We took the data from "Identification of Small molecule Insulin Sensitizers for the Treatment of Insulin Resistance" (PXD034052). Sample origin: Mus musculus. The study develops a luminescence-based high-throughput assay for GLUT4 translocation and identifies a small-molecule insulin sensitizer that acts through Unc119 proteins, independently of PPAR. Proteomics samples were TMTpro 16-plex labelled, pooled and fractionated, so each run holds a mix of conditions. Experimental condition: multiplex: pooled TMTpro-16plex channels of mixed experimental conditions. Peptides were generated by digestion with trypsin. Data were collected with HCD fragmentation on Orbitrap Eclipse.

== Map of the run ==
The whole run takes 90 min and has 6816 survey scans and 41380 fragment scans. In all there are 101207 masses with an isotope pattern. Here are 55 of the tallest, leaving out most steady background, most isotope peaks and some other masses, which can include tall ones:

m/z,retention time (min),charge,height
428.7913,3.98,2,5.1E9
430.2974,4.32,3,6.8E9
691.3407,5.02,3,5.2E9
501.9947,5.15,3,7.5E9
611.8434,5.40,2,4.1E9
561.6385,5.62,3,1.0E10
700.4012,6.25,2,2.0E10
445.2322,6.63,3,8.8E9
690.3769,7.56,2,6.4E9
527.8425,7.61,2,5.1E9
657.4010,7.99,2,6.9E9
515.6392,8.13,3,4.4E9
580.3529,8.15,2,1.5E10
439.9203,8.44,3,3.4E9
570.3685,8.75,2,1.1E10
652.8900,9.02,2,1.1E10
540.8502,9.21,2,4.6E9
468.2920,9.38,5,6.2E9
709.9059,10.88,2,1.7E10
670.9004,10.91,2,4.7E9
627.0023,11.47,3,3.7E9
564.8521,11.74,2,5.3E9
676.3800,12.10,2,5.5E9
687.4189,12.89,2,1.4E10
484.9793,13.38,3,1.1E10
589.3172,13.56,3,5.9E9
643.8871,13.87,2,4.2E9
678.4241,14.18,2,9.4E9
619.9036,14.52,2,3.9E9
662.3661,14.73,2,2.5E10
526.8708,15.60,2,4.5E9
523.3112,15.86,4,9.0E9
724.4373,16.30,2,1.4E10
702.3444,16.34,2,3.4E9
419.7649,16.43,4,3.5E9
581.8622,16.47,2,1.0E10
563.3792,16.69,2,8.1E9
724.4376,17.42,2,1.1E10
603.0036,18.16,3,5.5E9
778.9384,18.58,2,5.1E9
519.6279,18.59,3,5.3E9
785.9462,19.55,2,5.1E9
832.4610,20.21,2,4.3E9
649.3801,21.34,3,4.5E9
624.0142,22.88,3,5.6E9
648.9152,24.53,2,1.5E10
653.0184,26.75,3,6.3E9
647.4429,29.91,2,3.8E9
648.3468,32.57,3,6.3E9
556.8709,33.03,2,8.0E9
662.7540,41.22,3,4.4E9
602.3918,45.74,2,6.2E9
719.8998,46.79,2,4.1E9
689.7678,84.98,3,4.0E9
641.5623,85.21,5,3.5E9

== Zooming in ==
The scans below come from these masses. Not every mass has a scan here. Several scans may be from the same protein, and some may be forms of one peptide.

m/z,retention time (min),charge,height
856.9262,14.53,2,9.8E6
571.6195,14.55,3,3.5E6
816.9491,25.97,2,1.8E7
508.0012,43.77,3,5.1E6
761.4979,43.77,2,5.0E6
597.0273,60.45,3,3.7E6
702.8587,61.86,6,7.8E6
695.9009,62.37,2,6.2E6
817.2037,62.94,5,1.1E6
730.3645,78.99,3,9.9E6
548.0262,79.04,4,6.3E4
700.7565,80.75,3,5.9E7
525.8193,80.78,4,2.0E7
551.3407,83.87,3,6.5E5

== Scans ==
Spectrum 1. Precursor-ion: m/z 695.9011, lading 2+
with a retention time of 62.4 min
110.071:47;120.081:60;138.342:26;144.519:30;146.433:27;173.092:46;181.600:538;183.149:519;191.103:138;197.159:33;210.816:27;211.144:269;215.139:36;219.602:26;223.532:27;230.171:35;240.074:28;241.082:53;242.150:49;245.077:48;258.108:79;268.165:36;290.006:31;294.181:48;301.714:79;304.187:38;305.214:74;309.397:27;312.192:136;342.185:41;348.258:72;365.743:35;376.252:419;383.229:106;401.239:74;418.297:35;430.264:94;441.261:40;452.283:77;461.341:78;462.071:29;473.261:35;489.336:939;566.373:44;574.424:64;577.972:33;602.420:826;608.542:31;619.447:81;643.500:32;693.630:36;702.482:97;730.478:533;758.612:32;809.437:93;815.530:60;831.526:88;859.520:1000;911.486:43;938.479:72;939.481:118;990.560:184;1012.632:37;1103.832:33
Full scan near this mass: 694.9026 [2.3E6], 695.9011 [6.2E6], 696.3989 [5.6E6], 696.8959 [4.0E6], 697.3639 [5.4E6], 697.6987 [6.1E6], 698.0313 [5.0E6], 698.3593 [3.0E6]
Candidates:
1. (+304.21)-ALLQEMPLTA | 99%
From: RNA-binding protein Ro60 (RO60, O08848)
Peak labels:
110.071:47 ?;120.081:60 ?;138.342:26 ?;144.519:30 ?;146.433:27 ?;173.092:46 y2-H2O+;181.600:538 ?;183.149:519 internal PL-CO;191.103:138 y2+;197.159:33 ?;210.816:27 ?;211.144:269 internal PL;215.139:36 internal LT;219.602:26 ?;223.532:27 ?;230.171:35 ?;240.074:28 ?;241.082:53 ?;242.150:49 internal LQ;245.077:48 ?;258.108:79 internal QE;268.165:36 ?;290.006:31 ?;294.181:48 internal PLT-H2O;301.714:79 ?;304.187:38 y3+;305.214:74 cleaved tag;309.397:27 ?;312.192:136 internal PLT;342.185:41 internal MPL;348.258:72 a1+;365.743:35 ?;376.252:419 b1+;383.229:106 y4-H2O+;401.239:74 y4+;418.297:35 ?;430.264:94 ?;441.261:40 ?;452.283:77 ?;461.341:78 a2+;462.071:29 ?;473.261:35 ?;489.336:939 b2+;566.373:44 ?;574.424:64 a3+;577.972:33 ?;602.420:826 b3+;608.542:31 ?;619.447:81 ?;643.500:32 ?;693.630:36 ?;702.482:97 a4+;730.478:533 b4+;758.612:32 ?;809.437:93 ?;815.530:60 ?;831.526:88 a5+;859.520:1000 b5+;911.486:43 ?;938.479:72 ?;939.481:118 ?;990.560:184 b6+;1012.632:37 ?;1103.832:33 ?

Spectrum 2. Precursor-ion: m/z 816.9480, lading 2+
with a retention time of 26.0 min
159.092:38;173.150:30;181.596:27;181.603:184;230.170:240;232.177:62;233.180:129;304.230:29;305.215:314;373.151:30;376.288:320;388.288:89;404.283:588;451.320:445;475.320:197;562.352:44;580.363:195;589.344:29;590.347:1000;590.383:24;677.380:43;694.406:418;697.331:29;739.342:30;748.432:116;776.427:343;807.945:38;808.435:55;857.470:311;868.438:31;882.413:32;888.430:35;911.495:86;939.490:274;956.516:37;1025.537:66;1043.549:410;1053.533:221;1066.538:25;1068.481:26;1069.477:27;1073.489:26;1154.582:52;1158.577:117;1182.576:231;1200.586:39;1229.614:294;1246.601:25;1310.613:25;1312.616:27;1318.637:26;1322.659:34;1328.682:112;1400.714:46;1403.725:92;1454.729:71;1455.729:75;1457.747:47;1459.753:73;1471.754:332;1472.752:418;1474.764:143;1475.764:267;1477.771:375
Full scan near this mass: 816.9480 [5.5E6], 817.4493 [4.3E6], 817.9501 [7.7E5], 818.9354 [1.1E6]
Candidates:
1. (+304.21)-VADWYNEK(+304.21) | 99%
From: RNA-binding protein Ro60 (RO60, O08848)
Peak labels:
159.092:38 immonium W;173.150:30 ?;181.596:27 ?;181.603:184 ?;230.170:240 ?;232.177:62 ?;233.180:129 ?;304.230:29 ?;305.215:314 cleaved tag;373.151:30 internal ADW;376.288:320 a1+;388.288:89 ?;404.283:588 b1+;451.320:445 y1+;475.320:197 b2+;562.352:44 a3+;580.363:195 y2+;589.344:29 ?;590.347:1000 b3+;590.383:24 ?;677.380:43 y3-NH3+;694.406:418 y3+;697.331:29 ?;739.342:30 ?;748.432:116 a4+;776.427:343 b4+;807.945:38 parent-H2O++;808.435:55 parent-NH3++;857.470:311 y4+;868.438:31 ?;882.413:32 ?;888.430:35 ?;911.495:86 a5+;939.490:274 b5+;956.516:37 ?;1025.537:66 y5-H2O+;1043.549:410 y5+;1053.533:221 b6+;1066.538:25 ?;1068.481:26 ?;1069.477:27 ?;1073.489:26 ?;1154.582:52 a7+;1158.577:117 y6+;1182.576:231 b7+;1200.586:39 ?;1229.614:294 y7+;1246.601:25 ?;1310.613:25 ?;1312.616:27 ?;1318.637:26 ?;1322.659:34 ?;1328.682:112 ?;1400.714:46 ?;1403.725:92 ?;1454.729:71 ?;1455.729:75 ?;1457.747:47 ?;1459.753:73 ?;1471.754:332 ?;1472.752:418 ?;1474.764:143 ?;1475.764:267 ?;1477.771:375 ?

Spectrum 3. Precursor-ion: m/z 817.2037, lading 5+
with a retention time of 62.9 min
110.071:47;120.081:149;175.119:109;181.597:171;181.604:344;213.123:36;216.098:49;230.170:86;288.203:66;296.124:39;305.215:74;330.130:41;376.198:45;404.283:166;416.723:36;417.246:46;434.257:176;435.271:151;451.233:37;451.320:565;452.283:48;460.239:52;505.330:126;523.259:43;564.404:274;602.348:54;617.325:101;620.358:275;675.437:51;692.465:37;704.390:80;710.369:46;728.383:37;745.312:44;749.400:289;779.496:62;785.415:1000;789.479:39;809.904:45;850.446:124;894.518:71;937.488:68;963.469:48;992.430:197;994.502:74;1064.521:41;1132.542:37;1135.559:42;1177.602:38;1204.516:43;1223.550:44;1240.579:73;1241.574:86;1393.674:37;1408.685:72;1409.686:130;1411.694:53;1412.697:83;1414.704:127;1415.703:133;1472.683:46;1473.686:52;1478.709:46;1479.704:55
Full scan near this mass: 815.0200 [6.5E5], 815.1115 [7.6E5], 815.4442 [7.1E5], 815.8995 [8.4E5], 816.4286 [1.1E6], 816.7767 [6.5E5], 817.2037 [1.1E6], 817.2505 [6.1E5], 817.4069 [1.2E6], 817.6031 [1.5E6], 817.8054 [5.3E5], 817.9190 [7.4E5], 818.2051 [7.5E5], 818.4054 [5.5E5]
Candidates:
1. (+304.21)-VTDETSGC(+57.02)SLTC(+57.02)AQFHPDGLIFGTGTMDSQIK(+304.21) | 90%
From: Pre-mRNA-processing factor 19 (Prpf19, Q99KP6)
Peak labels:
110.071:47 immonium H;120.081:149 immonium F;175.119:109 ?;181.597:171 ?;181.604:344 ?;213.123:36 ?;216.098:49 internal GTG;230.170:86 ?;288.203:66 ?;296.124:39 ?;305.215:74 cleaved tag;330.130:41 ?;376.198:45 ?;404.283:166 b1+;416.723:36 ?;417.246:46 ?;434.257:176 ?;435.271:151 ?;451.233:37 ?;451.320:565 y1+;452.283:48 ?;460.239:52 ?;505.330:126 b2+;523.259:43 ?;564.404:274 y2+;602.348:54 b3-H2O+;617.325:101 ?;620.358:275 b3+;675.437:51 y3-NH3+;692.465:37 y3+;704.390:80 ?;710.369:46 ?;728.383:37 ?;745.312:44 ?;749.400:289 b4+;779.496:62 y4+;785.415:1000 ?;789.479:39 ?;809.904:45 ?;850.446:124 b5+;894.518:71 y5+;937.488:68 b6+;963.469:48 ?;992.430:197 ?;994.502:74 b7+;1064.521:41 ?;1132.542:37 ?;1135.559:42 ?;1177.602:38 ?;1204.516:43 ?;1223.550:44 b9-H2O+;1240.579:73 ?;1241.574:86 b9+;1393.674:37 ?;1408.685:72 ?;1409.686:130 ?;1411.694:53 ?;1412.697:83 y23-NH3++;1414.704:127 ?;1415.703:133 ?;1472.683:46 ?;1473.686:52 ?;1478.709:46 ?;1479.704:55 ?

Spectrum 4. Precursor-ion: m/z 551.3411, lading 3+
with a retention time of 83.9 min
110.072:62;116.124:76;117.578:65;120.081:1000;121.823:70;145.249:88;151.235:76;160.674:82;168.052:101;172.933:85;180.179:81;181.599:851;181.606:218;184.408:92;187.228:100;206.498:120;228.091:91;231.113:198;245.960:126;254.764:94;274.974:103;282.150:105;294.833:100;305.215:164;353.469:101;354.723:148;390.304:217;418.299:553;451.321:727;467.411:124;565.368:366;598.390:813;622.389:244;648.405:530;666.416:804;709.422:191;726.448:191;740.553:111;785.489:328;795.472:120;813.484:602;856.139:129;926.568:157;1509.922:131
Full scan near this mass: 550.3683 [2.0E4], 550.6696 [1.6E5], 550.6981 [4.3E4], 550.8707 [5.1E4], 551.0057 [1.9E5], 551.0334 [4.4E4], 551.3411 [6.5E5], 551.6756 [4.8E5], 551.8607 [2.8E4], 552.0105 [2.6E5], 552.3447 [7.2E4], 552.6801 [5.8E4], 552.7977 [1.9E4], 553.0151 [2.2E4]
Candidates:
1. (+304.21)-LFTFIQFK(+304.21) | 99%
From: RNA-binding protein Ro60 (RO60, O08848)
Peak labels:
110.072:62 ?;116.124:76 ?;117.578:65 ?;120.081:1000 immonium F;121.823:70 ?;145.249:88 ?;151.235:76 ?;160.674:82 ?;168.052:101 ?;172.933:85 ?;180.179:81 ?;181.599:851 ?;181.606:218 ?;184.408:92 ?;187.228:100 ?;206.498:120 ?;228.091:91 ?;231.113:198 ?;245.960:126 ?;254.764:94 ?;274.974:103 ?;282.150:105 ?;294.833:100 ?;305.215:164 cleaved tag;353.469:101 ?;354.723:148 ?;390.304:217 a1+;418.299:553 b1+;451.321:727 y1+;467.411:124 ?;565.368:366 b2+;598.390:813 y2+;622.389:244 ?;648.405:530 b3-H2O+;666.416:804 b3+;709.422:191 y3-NH3+;726.448:191 y3+;740.553:111 ?;785.489:328 a4+;795.472:120 b4-H2O+;813.484:602 b4+;856.139:129 ?;926.568:157 b5+;1509.922:131 ?

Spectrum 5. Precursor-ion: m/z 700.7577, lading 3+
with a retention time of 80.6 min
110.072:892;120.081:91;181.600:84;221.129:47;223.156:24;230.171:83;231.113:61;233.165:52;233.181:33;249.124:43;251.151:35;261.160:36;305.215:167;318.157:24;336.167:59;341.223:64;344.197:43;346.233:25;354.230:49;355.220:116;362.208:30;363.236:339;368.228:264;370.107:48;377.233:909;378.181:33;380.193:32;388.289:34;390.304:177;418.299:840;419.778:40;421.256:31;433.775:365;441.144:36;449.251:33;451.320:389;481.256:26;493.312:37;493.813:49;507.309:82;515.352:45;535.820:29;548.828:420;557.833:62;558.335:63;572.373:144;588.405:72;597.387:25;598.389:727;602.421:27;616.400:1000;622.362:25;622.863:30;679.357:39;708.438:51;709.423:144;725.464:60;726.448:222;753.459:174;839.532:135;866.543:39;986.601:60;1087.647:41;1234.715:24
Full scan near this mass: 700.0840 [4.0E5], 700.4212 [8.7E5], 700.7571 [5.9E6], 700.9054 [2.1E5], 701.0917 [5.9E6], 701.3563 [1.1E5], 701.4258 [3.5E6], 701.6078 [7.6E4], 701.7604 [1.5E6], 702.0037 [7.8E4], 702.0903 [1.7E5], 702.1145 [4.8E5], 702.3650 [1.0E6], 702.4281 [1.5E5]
Compared with scan 4, the neutral mass is about 448.25 Da heavier. Recurring here: scan 4's b1+, y1+, y2+ and y3+.
Candidates:
1. (+304.21)-IPTHLFTFIQFK(+304.21) | 99%
From: RNA-binding protein Ro60 (RO60, O08848)
Peak labels:
110.072:892 immonium H;120.081:91 immonium F;181.600:84 ?;221.129:47 internal FT-CO;223.156:24 internal HL-CO;230.171:83 ?;231.113:61 internal FT-H2O;233.165:52 internal LF-CO;233.181:33 ?;249.124:43 internal FT;251.151:35 internal HL;261.160:36 internal LF;305.215:167 cleaved tag;318.157:24 internal PTH-H2O;336.167:59 internal PTH;341.223:64 ?;344.197:43 internal LFT-H2O;346.233:25 ?;354.230:49 ?;355.220:116 ?;362.208:30 internal LFT;363.236:339 ?;368.228:264 b4-H2O++;370.107:48 ?;377.233:909 b4++;378.181:33 ?;380.193:32 ?;388.289:34 ?;390.304:177 a1+;418.299:840 b1+;419.778:40 ?;421.256:31 ?;433.775:365 b5++;441.144:36 ?;449.251:33 internal PTHL;451.320:389 y1+;481.256:26 ?;493.312:37 ?;493.813:49 ?;507.309:82 b6++;515.352:45 b2+;535.820:29 y6-NH3++;548.828:420 b7-H2O++;557.833:62 b7++;558.335:63 b7++ isotope;572.373:144 ?;588.405:72 a3+;597.387:25 ?;598.389:727 y2+;602.421:27 ?;616.400:1000 b3+;622.362:25 b8-H2O++;622.863:30 b8-H2O++ isotope;679.357:39 ?;708.438:51 y3-H2O+;709.423:144 y3-NH3+;725.464:60 a4+;726.448:222 y3+;753.459:174 b4+;839.532:135 y4+;866.543:39 b5+;986.601:60 y5+;1087.647:41 y6+;1234.715:24 y7+

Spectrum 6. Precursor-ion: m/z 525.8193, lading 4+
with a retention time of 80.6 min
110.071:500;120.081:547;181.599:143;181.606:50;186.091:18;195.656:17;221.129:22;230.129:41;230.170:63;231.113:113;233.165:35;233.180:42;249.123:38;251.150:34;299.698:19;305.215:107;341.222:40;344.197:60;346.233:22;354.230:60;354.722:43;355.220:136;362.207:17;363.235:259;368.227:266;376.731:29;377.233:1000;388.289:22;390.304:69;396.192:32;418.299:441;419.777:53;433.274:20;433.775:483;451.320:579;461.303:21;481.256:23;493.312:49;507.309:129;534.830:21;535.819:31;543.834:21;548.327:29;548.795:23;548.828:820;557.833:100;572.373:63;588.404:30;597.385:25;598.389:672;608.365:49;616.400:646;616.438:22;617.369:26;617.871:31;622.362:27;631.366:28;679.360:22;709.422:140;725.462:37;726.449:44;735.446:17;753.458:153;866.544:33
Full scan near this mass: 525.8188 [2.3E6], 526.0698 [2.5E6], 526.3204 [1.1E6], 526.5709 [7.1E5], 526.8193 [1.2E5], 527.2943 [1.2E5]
Same neutral mass as scan 5, at another charge and at about the same time. Recurring here: that scan's b4++, b5+, b5++, b6++, b7++, y1+, y2+ and y3+.
Candidates:
1. (+304.21)-IPTHLFTFIQFK(+304.21) | 99%
From: RNA-binding protein Ro60 (RO60, O08848)
Peak labels:
110.071:500 immonium H;120.081:547 immonium F;181.599:143 ?;181.606:50 ?;186.091:18 ?;195.656:17 ?;221.129:22 internal FT-CO;230.129:41 ?;230.170:63 ?;231.113:113 internal FT-H2O;233.165:35 ?;233.180:42 ?;249.123:38 internal FT;251.150:34 internal HL;299.698:19 y2++;305.215:107 cleaved tag;341.222:40 ?;344.197:60 internal LFT-H2O;346.233:22 ?;354.230:60 ?;354.722:43 ?;355.220:136 ?;362.207:17 internal LFT;363.235:259 ?;368.227:266 b4-H2O++;376.731:29 ?;377.233:1000 b4++;388.289:22 ?;390.304:69 a1+;396.192:32 internal FTF;418.299:441 b1+;419.777:53 ?;433.274:20 ?;433.775:483 b5++;451.320:579 y1+;461.303:21 ?;481.256:23 ?;493.312:49 ?;507.309:129 b6++;534.830:21 ?;535.819:31 y6-NH3++;543.834:21 ?;548.327:29 ?;548.795:23 ?;548.828:820 b7-H2O++;557.833:100 b7++;572.373:63 ?;588.404:30 a3+;597.385:25 ?;598.389:672 y2+;608.365:49 ?;616.400:646 b3+;616.438:22 ?;617.369:26 ?;617.871:31 ?;622.362:27 b8-H2O++;631.366:28 b8++;679.360:22 ?;709.422:140 y3-NH3+;725.462:37 a4+;726.449:44 y3+;735.446:17 b4-H2O+;753.458:153 b4+;866.544:33 b5+

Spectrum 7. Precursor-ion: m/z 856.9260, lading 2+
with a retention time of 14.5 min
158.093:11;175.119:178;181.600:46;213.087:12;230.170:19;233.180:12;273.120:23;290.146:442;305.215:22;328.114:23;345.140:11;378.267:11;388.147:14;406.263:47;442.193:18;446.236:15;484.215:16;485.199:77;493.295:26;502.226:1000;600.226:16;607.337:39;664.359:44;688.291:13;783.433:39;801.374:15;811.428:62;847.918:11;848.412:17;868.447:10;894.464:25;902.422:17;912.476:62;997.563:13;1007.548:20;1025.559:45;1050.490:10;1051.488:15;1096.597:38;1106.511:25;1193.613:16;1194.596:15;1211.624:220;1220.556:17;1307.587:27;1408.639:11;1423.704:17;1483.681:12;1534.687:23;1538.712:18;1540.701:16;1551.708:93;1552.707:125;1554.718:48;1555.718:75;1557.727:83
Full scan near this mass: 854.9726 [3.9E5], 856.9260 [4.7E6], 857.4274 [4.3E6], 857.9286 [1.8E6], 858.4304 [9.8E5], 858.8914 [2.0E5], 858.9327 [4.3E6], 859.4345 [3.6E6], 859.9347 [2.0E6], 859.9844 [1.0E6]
Candidates:
1. (+304.21)-TSNGFTIADPDDR | 99%
From: RNA-binding protein Ro60 (RO60, O08848)
Peak labels:
158.093:11 y1-NH3+;175.119:178 y1+;181.600:46 ?;213.087:12 internal DP;230.170:19 ?;233.180:12 ?;273.120:23 y2-NH3+;290.146:442 y2+;305.215:22 cleaved tag;328.114:23 internal DPD;345.140:11 ?;378.267:11 a1+;388.147:14 y3-NH3+;406.263:47 b1+;442.193:18 ?;446.236:15 ?;484.215:16 y4-H2O+;485.199:77 y4-NH3+;493.295:26 b2+;502.226:1000 y4+;600.226:16 y5-NH3+;607.337:39 b3+;664.359:44 b4+;688.291:13 y6+;783.433:39 a5+;801.374:15 y7+;811.428:62 b5+;847.918:11 parent-H2O++;848.412:17 parent-NH3++;868.447:10 ?;894.464:25 b6-H2O+;902.422:17 y8+;912.476:62 b6+;997.563:13 a7+;1007.548:20 b7-H2O+;1025.559:45 b7+;1050.490:10 ?;1051.488:15 ?;1096.597:38 b8+;1106.511:25 y10+;1193.613:16 b9-H2O+;1194.596:15 b9-NH3+;1211.624:220 b9+;1220.556:17 y11+;1307.587:27 y12+;1408.639:11 ?;1423.704:17 b11+;1483.681:12 ?;1534.687:23 ?;1538.712:18 ?;1540.701:16 ?;1551.708:93 ?;1552.707:125 ?;1554.718:48 ?;1555.718:75 ?;1557.727:83 ?

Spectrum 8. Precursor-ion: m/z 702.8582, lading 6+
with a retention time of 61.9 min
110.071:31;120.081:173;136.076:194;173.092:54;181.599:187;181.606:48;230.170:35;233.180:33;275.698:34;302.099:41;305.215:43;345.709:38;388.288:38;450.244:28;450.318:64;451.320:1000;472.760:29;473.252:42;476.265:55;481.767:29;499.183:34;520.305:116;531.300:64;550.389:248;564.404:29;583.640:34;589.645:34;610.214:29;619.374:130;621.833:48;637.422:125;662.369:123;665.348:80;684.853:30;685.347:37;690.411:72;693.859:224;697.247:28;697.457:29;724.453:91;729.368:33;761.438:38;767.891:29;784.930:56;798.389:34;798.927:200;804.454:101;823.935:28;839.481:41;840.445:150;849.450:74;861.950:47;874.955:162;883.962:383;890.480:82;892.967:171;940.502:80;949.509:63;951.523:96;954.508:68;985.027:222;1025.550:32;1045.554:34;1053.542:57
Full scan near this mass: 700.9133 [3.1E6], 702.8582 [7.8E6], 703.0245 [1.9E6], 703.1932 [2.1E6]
Candidates:
1. (+304.21)-TNVANFPGHSGPITSIAFSEN(+0.98)GYYLATAADDSSVK(+304.21) as its M+1 isotope | 90%
From: Pre-mRNA-processing factor 19 (Prpf19, Q99KP6)
Peak labels:
110.071:31 immonium H;120.081:173 immonium F;136.076:194 immonium Y;173.092:54 internal AT;181.599:187 ?;181.606:48 ?;230.170:35 ?;233.180:33 ?;275.698:34 y2++;302.099:41 internal EN(+0.98)G;305.215:43 cleaved tag;345.709:38 ?;388.288:38 ?;450.244:28 ?;450.318:64 ?;451.320:1000 y1+;472.760:29 ?;473.252:42 ?;476.265:55 ?;481.767:29 ?;499.183:34 internal N(+0.98)GYY;520.305:116 b2+;531.300:64 ?;550.389:248 y2+;564.404:29 ?;583.640:34 ?;589.645:34 ?;610.214:29 ?;619.374:130 b3+;621.833:48 b9++;637.422:125 y3+;662.369:123 ?;665.348:80 b10++;684.853:30 b11-H2O++;685.347:37 b11-NH3++;690.411:72 b4+;693.859:224 b11++;697.247:28 ?;697.457:29 ?;724.453:91 y4+;729.368:33 ?;761.438:38 ?;767.891:29 ?;784.930:56 ?;798.389:34 ?;798.927:200 b13++;804.454:101 b5+;823.935:28 ?;839.481:41 y5+;840.445:150 b14-H2O++;849.450:74 b14++;861.950:47 ?;874.955:162 ?;883.962:383 b15-H2O++;890.480:82 ?;892.967:171 b15++;940.502:80 b16-H2O++;949.509:63 b16++;951.523:96 b6+;954.508:68 y6+;985.027:222 b17++;1025.550:32 y7+;1045.554:34 ?;1053.542:57 ?

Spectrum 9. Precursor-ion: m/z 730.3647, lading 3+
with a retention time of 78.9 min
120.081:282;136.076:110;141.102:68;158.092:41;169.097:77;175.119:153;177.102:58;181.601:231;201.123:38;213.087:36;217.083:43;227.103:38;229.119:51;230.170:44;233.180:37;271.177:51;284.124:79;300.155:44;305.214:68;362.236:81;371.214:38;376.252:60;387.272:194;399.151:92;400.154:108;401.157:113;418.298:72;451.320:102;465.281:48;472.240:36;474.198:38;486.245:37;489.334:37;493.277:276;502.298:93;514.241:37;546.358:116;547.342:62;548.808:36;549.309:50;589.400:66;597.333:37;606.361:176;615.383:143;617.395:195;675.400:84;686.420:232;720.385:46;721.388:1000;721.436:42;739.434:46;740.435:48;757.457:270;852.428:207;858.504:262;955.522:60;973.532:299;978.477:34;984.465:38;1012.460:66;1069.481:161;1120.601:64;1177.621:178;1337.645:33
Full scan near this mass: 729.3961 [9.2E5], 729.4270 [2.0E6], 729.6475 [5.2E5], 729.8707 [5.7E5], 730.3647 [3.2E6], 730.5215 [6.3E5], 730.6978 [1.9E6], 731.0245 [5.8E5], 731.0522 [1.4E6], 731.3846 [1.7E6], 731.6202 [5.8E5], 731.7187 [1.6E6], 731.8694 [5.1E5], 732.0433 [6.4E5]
Candidates:
1. (+304.21)-GMLDMC(+57.02)GFDTAALDVIR | 99%
From: RNA-binding protein Ro60 (RO60, O08848)
Peak labels:
120.081:282 immonium F;136.076:110 ?;141.102:68 ?;158.092:41 y1-NH3+;169.097:77 ?;175.119:153 y1+;177.102:58 ?;181.601:231 ?;201.123:38 internal LD-CO;213.087:36 ?;217.083:43 internal DT;227.103:38 ?;229.119:51 internal LD;230.170:44 ?;233.180:37 ?;271.177:51 y2-NH3+;284.124:79 ?;300.155:44 internal ALD;305.214:68 cleaved tag;362.236:81 b1+;371.214:38 ?;376.252:60 ?;387.272:194 y3+;399.151:92 ?;400.154:108 ?;401.157:113 ?;418.298:72 ?;451.320:102 ?;465.281:48 a2+;472.240:36 ?;474.198:38 ?;486.245:37 ?;489.334:37 ?;493.277:276 b2+;502.298:93 y4+;514.241:37 ?;546.358:116 ?;547.342:62 ?;548.808:36 ?;549.309:50 ?;589.400:66 ?;597.333:37 ?;606.361:176 b3+;615.383:143 y5+;617.395:195 ?;675.400:84 ?;686.420:232 y6+;720.385:46 ?;721.388:1000 b4+;721.436:42 ?;739.434:46 ?;740.435:48 y7-NH3+;757.457:270 y7+;852.428:207 b5+;858.504:262 y8+;955.522:60 y9-H2O+;973.532:299 y9+;978.477:34 ?;984.465:38 a6+;1012.460:66 b6+;1069.481:161 b7+;1120.601:64 y10+;1177.621:178 y11+;1337.645:33 y12+

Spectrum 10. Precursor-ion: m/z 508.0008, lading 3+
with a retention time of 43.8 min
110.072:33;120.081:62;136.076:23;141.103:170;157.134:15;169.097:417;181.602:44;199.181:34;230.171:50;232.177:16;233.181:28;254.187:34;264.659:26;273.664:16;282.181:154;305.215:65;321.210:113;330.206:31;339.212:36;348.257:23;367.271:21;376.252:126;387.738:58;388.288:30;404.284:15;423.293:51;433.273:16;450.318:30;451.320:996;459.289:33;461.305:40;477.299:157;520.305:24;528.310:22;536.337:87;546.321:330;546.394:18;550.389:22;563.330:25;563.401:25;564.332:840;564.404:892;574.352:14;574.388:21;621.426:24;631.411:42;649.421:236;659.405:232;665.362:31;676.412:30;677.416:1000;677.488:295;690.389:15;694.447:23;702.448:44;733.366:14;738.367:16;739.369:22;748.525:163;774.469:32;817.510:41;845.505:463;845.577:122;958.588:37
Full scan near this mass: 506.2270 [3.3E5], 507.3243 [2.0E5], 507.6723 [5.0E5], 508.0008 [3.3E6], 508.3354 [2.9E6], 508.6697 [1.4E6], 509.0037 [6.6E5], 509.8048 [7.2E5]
Candidates:
1. (+304.21)-ATSIPAILK(+304.21) | 99%
From: Pre-mRNA-processing factor 19 (Prpf19, Q99KP6)
Peak labels:
110.072:33 ?;120.081:62 ?;136.076:23 ?;141.103:170 internal PA-CO;157.134:15 ?;169.097:417 internal PA;181.602:44 ?;199.181:34 ?;230.171:50 ?;232.177:16 ?;233.181:28 ?;254.187:34 ?;264.659:26 ?;273.664:16 ?;282.181:154 internal IPA;305.215:65 cleaved tag;321.210:113 ?;330.206:31 ?;339.212:36 ?;348.257:23 a1+;367.271:21 ?;376.252:126 b1+;387.738:58 ?;388.288:30 ?;404.284:15 ?;423.293:51 y5++;433.273:16 ?;450.318:30 ?;451.320:996 y1+;459.289:33 b2-H2O+;461.305:40 ?;477.299:157 b2+;520.305:24 ?;528.310:22 ?;536.337:87 a3+;546.321:330 b3-H2O+;546.394:18 y2-H2O+;550.389:22 ?;563.330:25 ?;563.401:25 ?;564.332:840 b3+;564.404:892 y2+;574.352:14 ?;574.388:21 ?;621.426:24 ?;631.411:42 ?;649.421:236 a4+;659.405:232 b4-H2O+;665.362:31 ?;676.412:30 ?;677.416:1000 b4+;677.488:295 y3+;690.389:15 ?;694.447:23 ?;702.448:44 ?;733.366:14 ?;738.367:16 ?;739.369:22 ?;748.525:163 y4+;774.469:32 b5+;817.510:41 a6+;845.505:463 b6+;845.577:122 y5+;958.588:37 b7+

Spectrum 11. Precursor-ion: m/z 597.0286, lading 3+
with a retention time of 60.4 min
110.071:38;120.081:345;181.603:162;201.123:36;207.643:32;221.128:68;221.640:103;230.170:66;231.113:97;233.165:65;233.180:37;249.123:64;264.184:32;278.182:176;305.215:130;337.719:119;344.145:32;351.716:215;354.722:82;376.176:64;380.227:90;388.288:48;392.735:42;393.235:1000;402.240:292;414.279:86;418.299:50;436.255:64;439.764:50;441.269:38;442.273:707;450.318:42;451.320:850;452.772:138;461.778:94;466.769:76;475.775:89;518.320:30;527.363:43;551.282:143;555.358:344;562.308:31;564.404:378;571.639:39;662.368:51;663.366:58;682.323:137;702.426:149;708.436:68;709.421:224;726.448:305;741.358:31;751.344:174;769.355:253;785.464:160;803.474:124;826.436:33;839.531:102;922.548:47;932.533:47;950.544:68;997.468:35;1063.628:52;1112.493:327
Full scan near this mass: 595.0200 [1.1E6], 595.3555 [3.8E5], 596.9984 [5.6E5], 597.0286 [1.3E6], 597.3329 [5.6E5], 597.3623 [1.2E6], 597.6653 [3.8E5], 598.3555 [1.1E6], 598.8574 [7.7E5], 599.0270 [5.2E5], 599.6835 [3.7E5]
Against scan 4, the neutral mass is about 137.06 Da heavier. The peaks in common include that scan's y1+ and y3+. Moved by the same mass: that scan's b1+ to 555.358 (b2+ here), b2+ to 702.426 (b3+ here), b3+ to 803.474 (b4+ here), b4+ to 950.544 (b5+ here), b5+ to 1063.628 (b6+ here).
Candidates:
1. (+304.21)-HLFTFIQFK(+304.21) | 99%
From: RNA-binding protein Ro60 (RO60, O08848)
Peak labels:
110.071:38 immonium H;120.081:345 immonium F;181.603:162 ?;201.123:36 ?;207.643:32 ?;221.128:68 internal FT-CO;221.640:103 b1++;230.170:66 ?;231.113:97 internal FT-H2O;233.165:65 ?;233.180:37 ?;249.123:64 internal FT;264.184:32 ?;278.182:176 b2++;305.215:130 cleaved tag;337.719:119 ?;344.145:32 ?;351.716:215 b3++;354.722:82 ?;376.176:64 ?;380.227:90 ?;388.288:48 ?;392.735:42 ?;393.235:1000 b4-H2O++;402.240:292 b4++;414.279:86 a1+;418.299:50 ?;436.255:64 ?;439.764:50 ?;441.269:38 ?;442.273:707 b1+;450.318:42 ?;451.320:850 y1+;452.772:138 ?;461.778:94 ?;466.769:76 b5-H2O++;475.775:89 b5++;518.320:30 ?;527.363:43 a2+;551.282:143 ?;555.358:344 b2+;562.308:31 ?;564.404:378 ?;571.639:39 ?;662.368:51 ?;663.366:58 ?;682.323:137 ?;702.426:149 b3+;708.436:68 y3-H2O+;709.421:224 y3-NH3+;726.448:305 y3+;741.358:31 ?;751.344:174 ?;769.355:253 ?;785.464:160 b4-H2O+;803.474:124 b4+;826.436:33 ?;839.531:102 y4+;922.548:47 a5+;932.533:47 b5-H2O+;950.544:68 b5+;997.468:35 ?;1063.628:52 b6+;1112.493:327 ?

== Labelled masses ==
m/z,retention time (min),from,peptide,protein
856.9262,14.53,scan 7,(+304.21)-TSNGFTIADPDDR,RO60
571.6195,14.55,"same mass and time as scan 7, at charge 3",(+304.21)-TSNGFTIADPDDR,RO60
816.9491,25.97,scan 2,(+304.21)-VADWYNEK(+304.21),RO60
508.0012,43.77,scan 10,(+304.21)-ATSIPAILK(+304.21),Prpf19
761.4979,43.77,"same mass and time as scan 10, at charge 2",(+304.21)-ATSIPAILK(+304.21),Prpf19
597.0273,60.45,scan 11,(+304.21)-HLFTFIQFK(+304.21),RO60
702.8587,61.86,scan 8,(+304.21)-TNVANFPGHSGPITSIAFSEN(+0.98)GYYLATAADDSSVK(+304.21) as its M+1 isotope,Prpf19
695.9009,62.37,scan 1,(+304.21)-ALLQEMPLTA,RO60
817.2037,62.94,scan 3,(+304.21)-VTDETSGC(+57.02)SLTC(+57.02)AQFHPDGLIFGTGTMDSQIK(+304.21),Prpf19
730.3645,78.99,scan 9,(+304.21)-GMLDMC(+57.02)GFDTAALDVIR,RO60
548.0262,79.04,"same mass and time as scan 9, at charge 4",(+304.21)-GMLDMC(+57.02)GFDTAALDVIR,RO60
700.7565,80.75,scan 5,(+304.21)-IPTHLFTFIQFK(+304.21),RO60
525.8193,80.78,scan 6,(+304.21)-IPTHLFTFIQFK(+304.21),RO60
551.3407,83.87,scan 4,(+304.21)-LFTFIQFK(+304.21),RO60

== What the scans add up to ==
- Scans 1, 2, 4, 5, 6, 7, 9 and 11: 7 peptides of RNA-binding protein Ro60 (RO60, O08848). These scans cover residues 121-132, 152-159, 271-280 and 502-531 of its 538 residues.
- Scans 3, 8 and 10: 3 peptides of Pre-mRNA-processing factor 19 (Prpf19, Q99KP6). These scans cover residues 68-76, 344-375 and 383-417 of its 504 residues.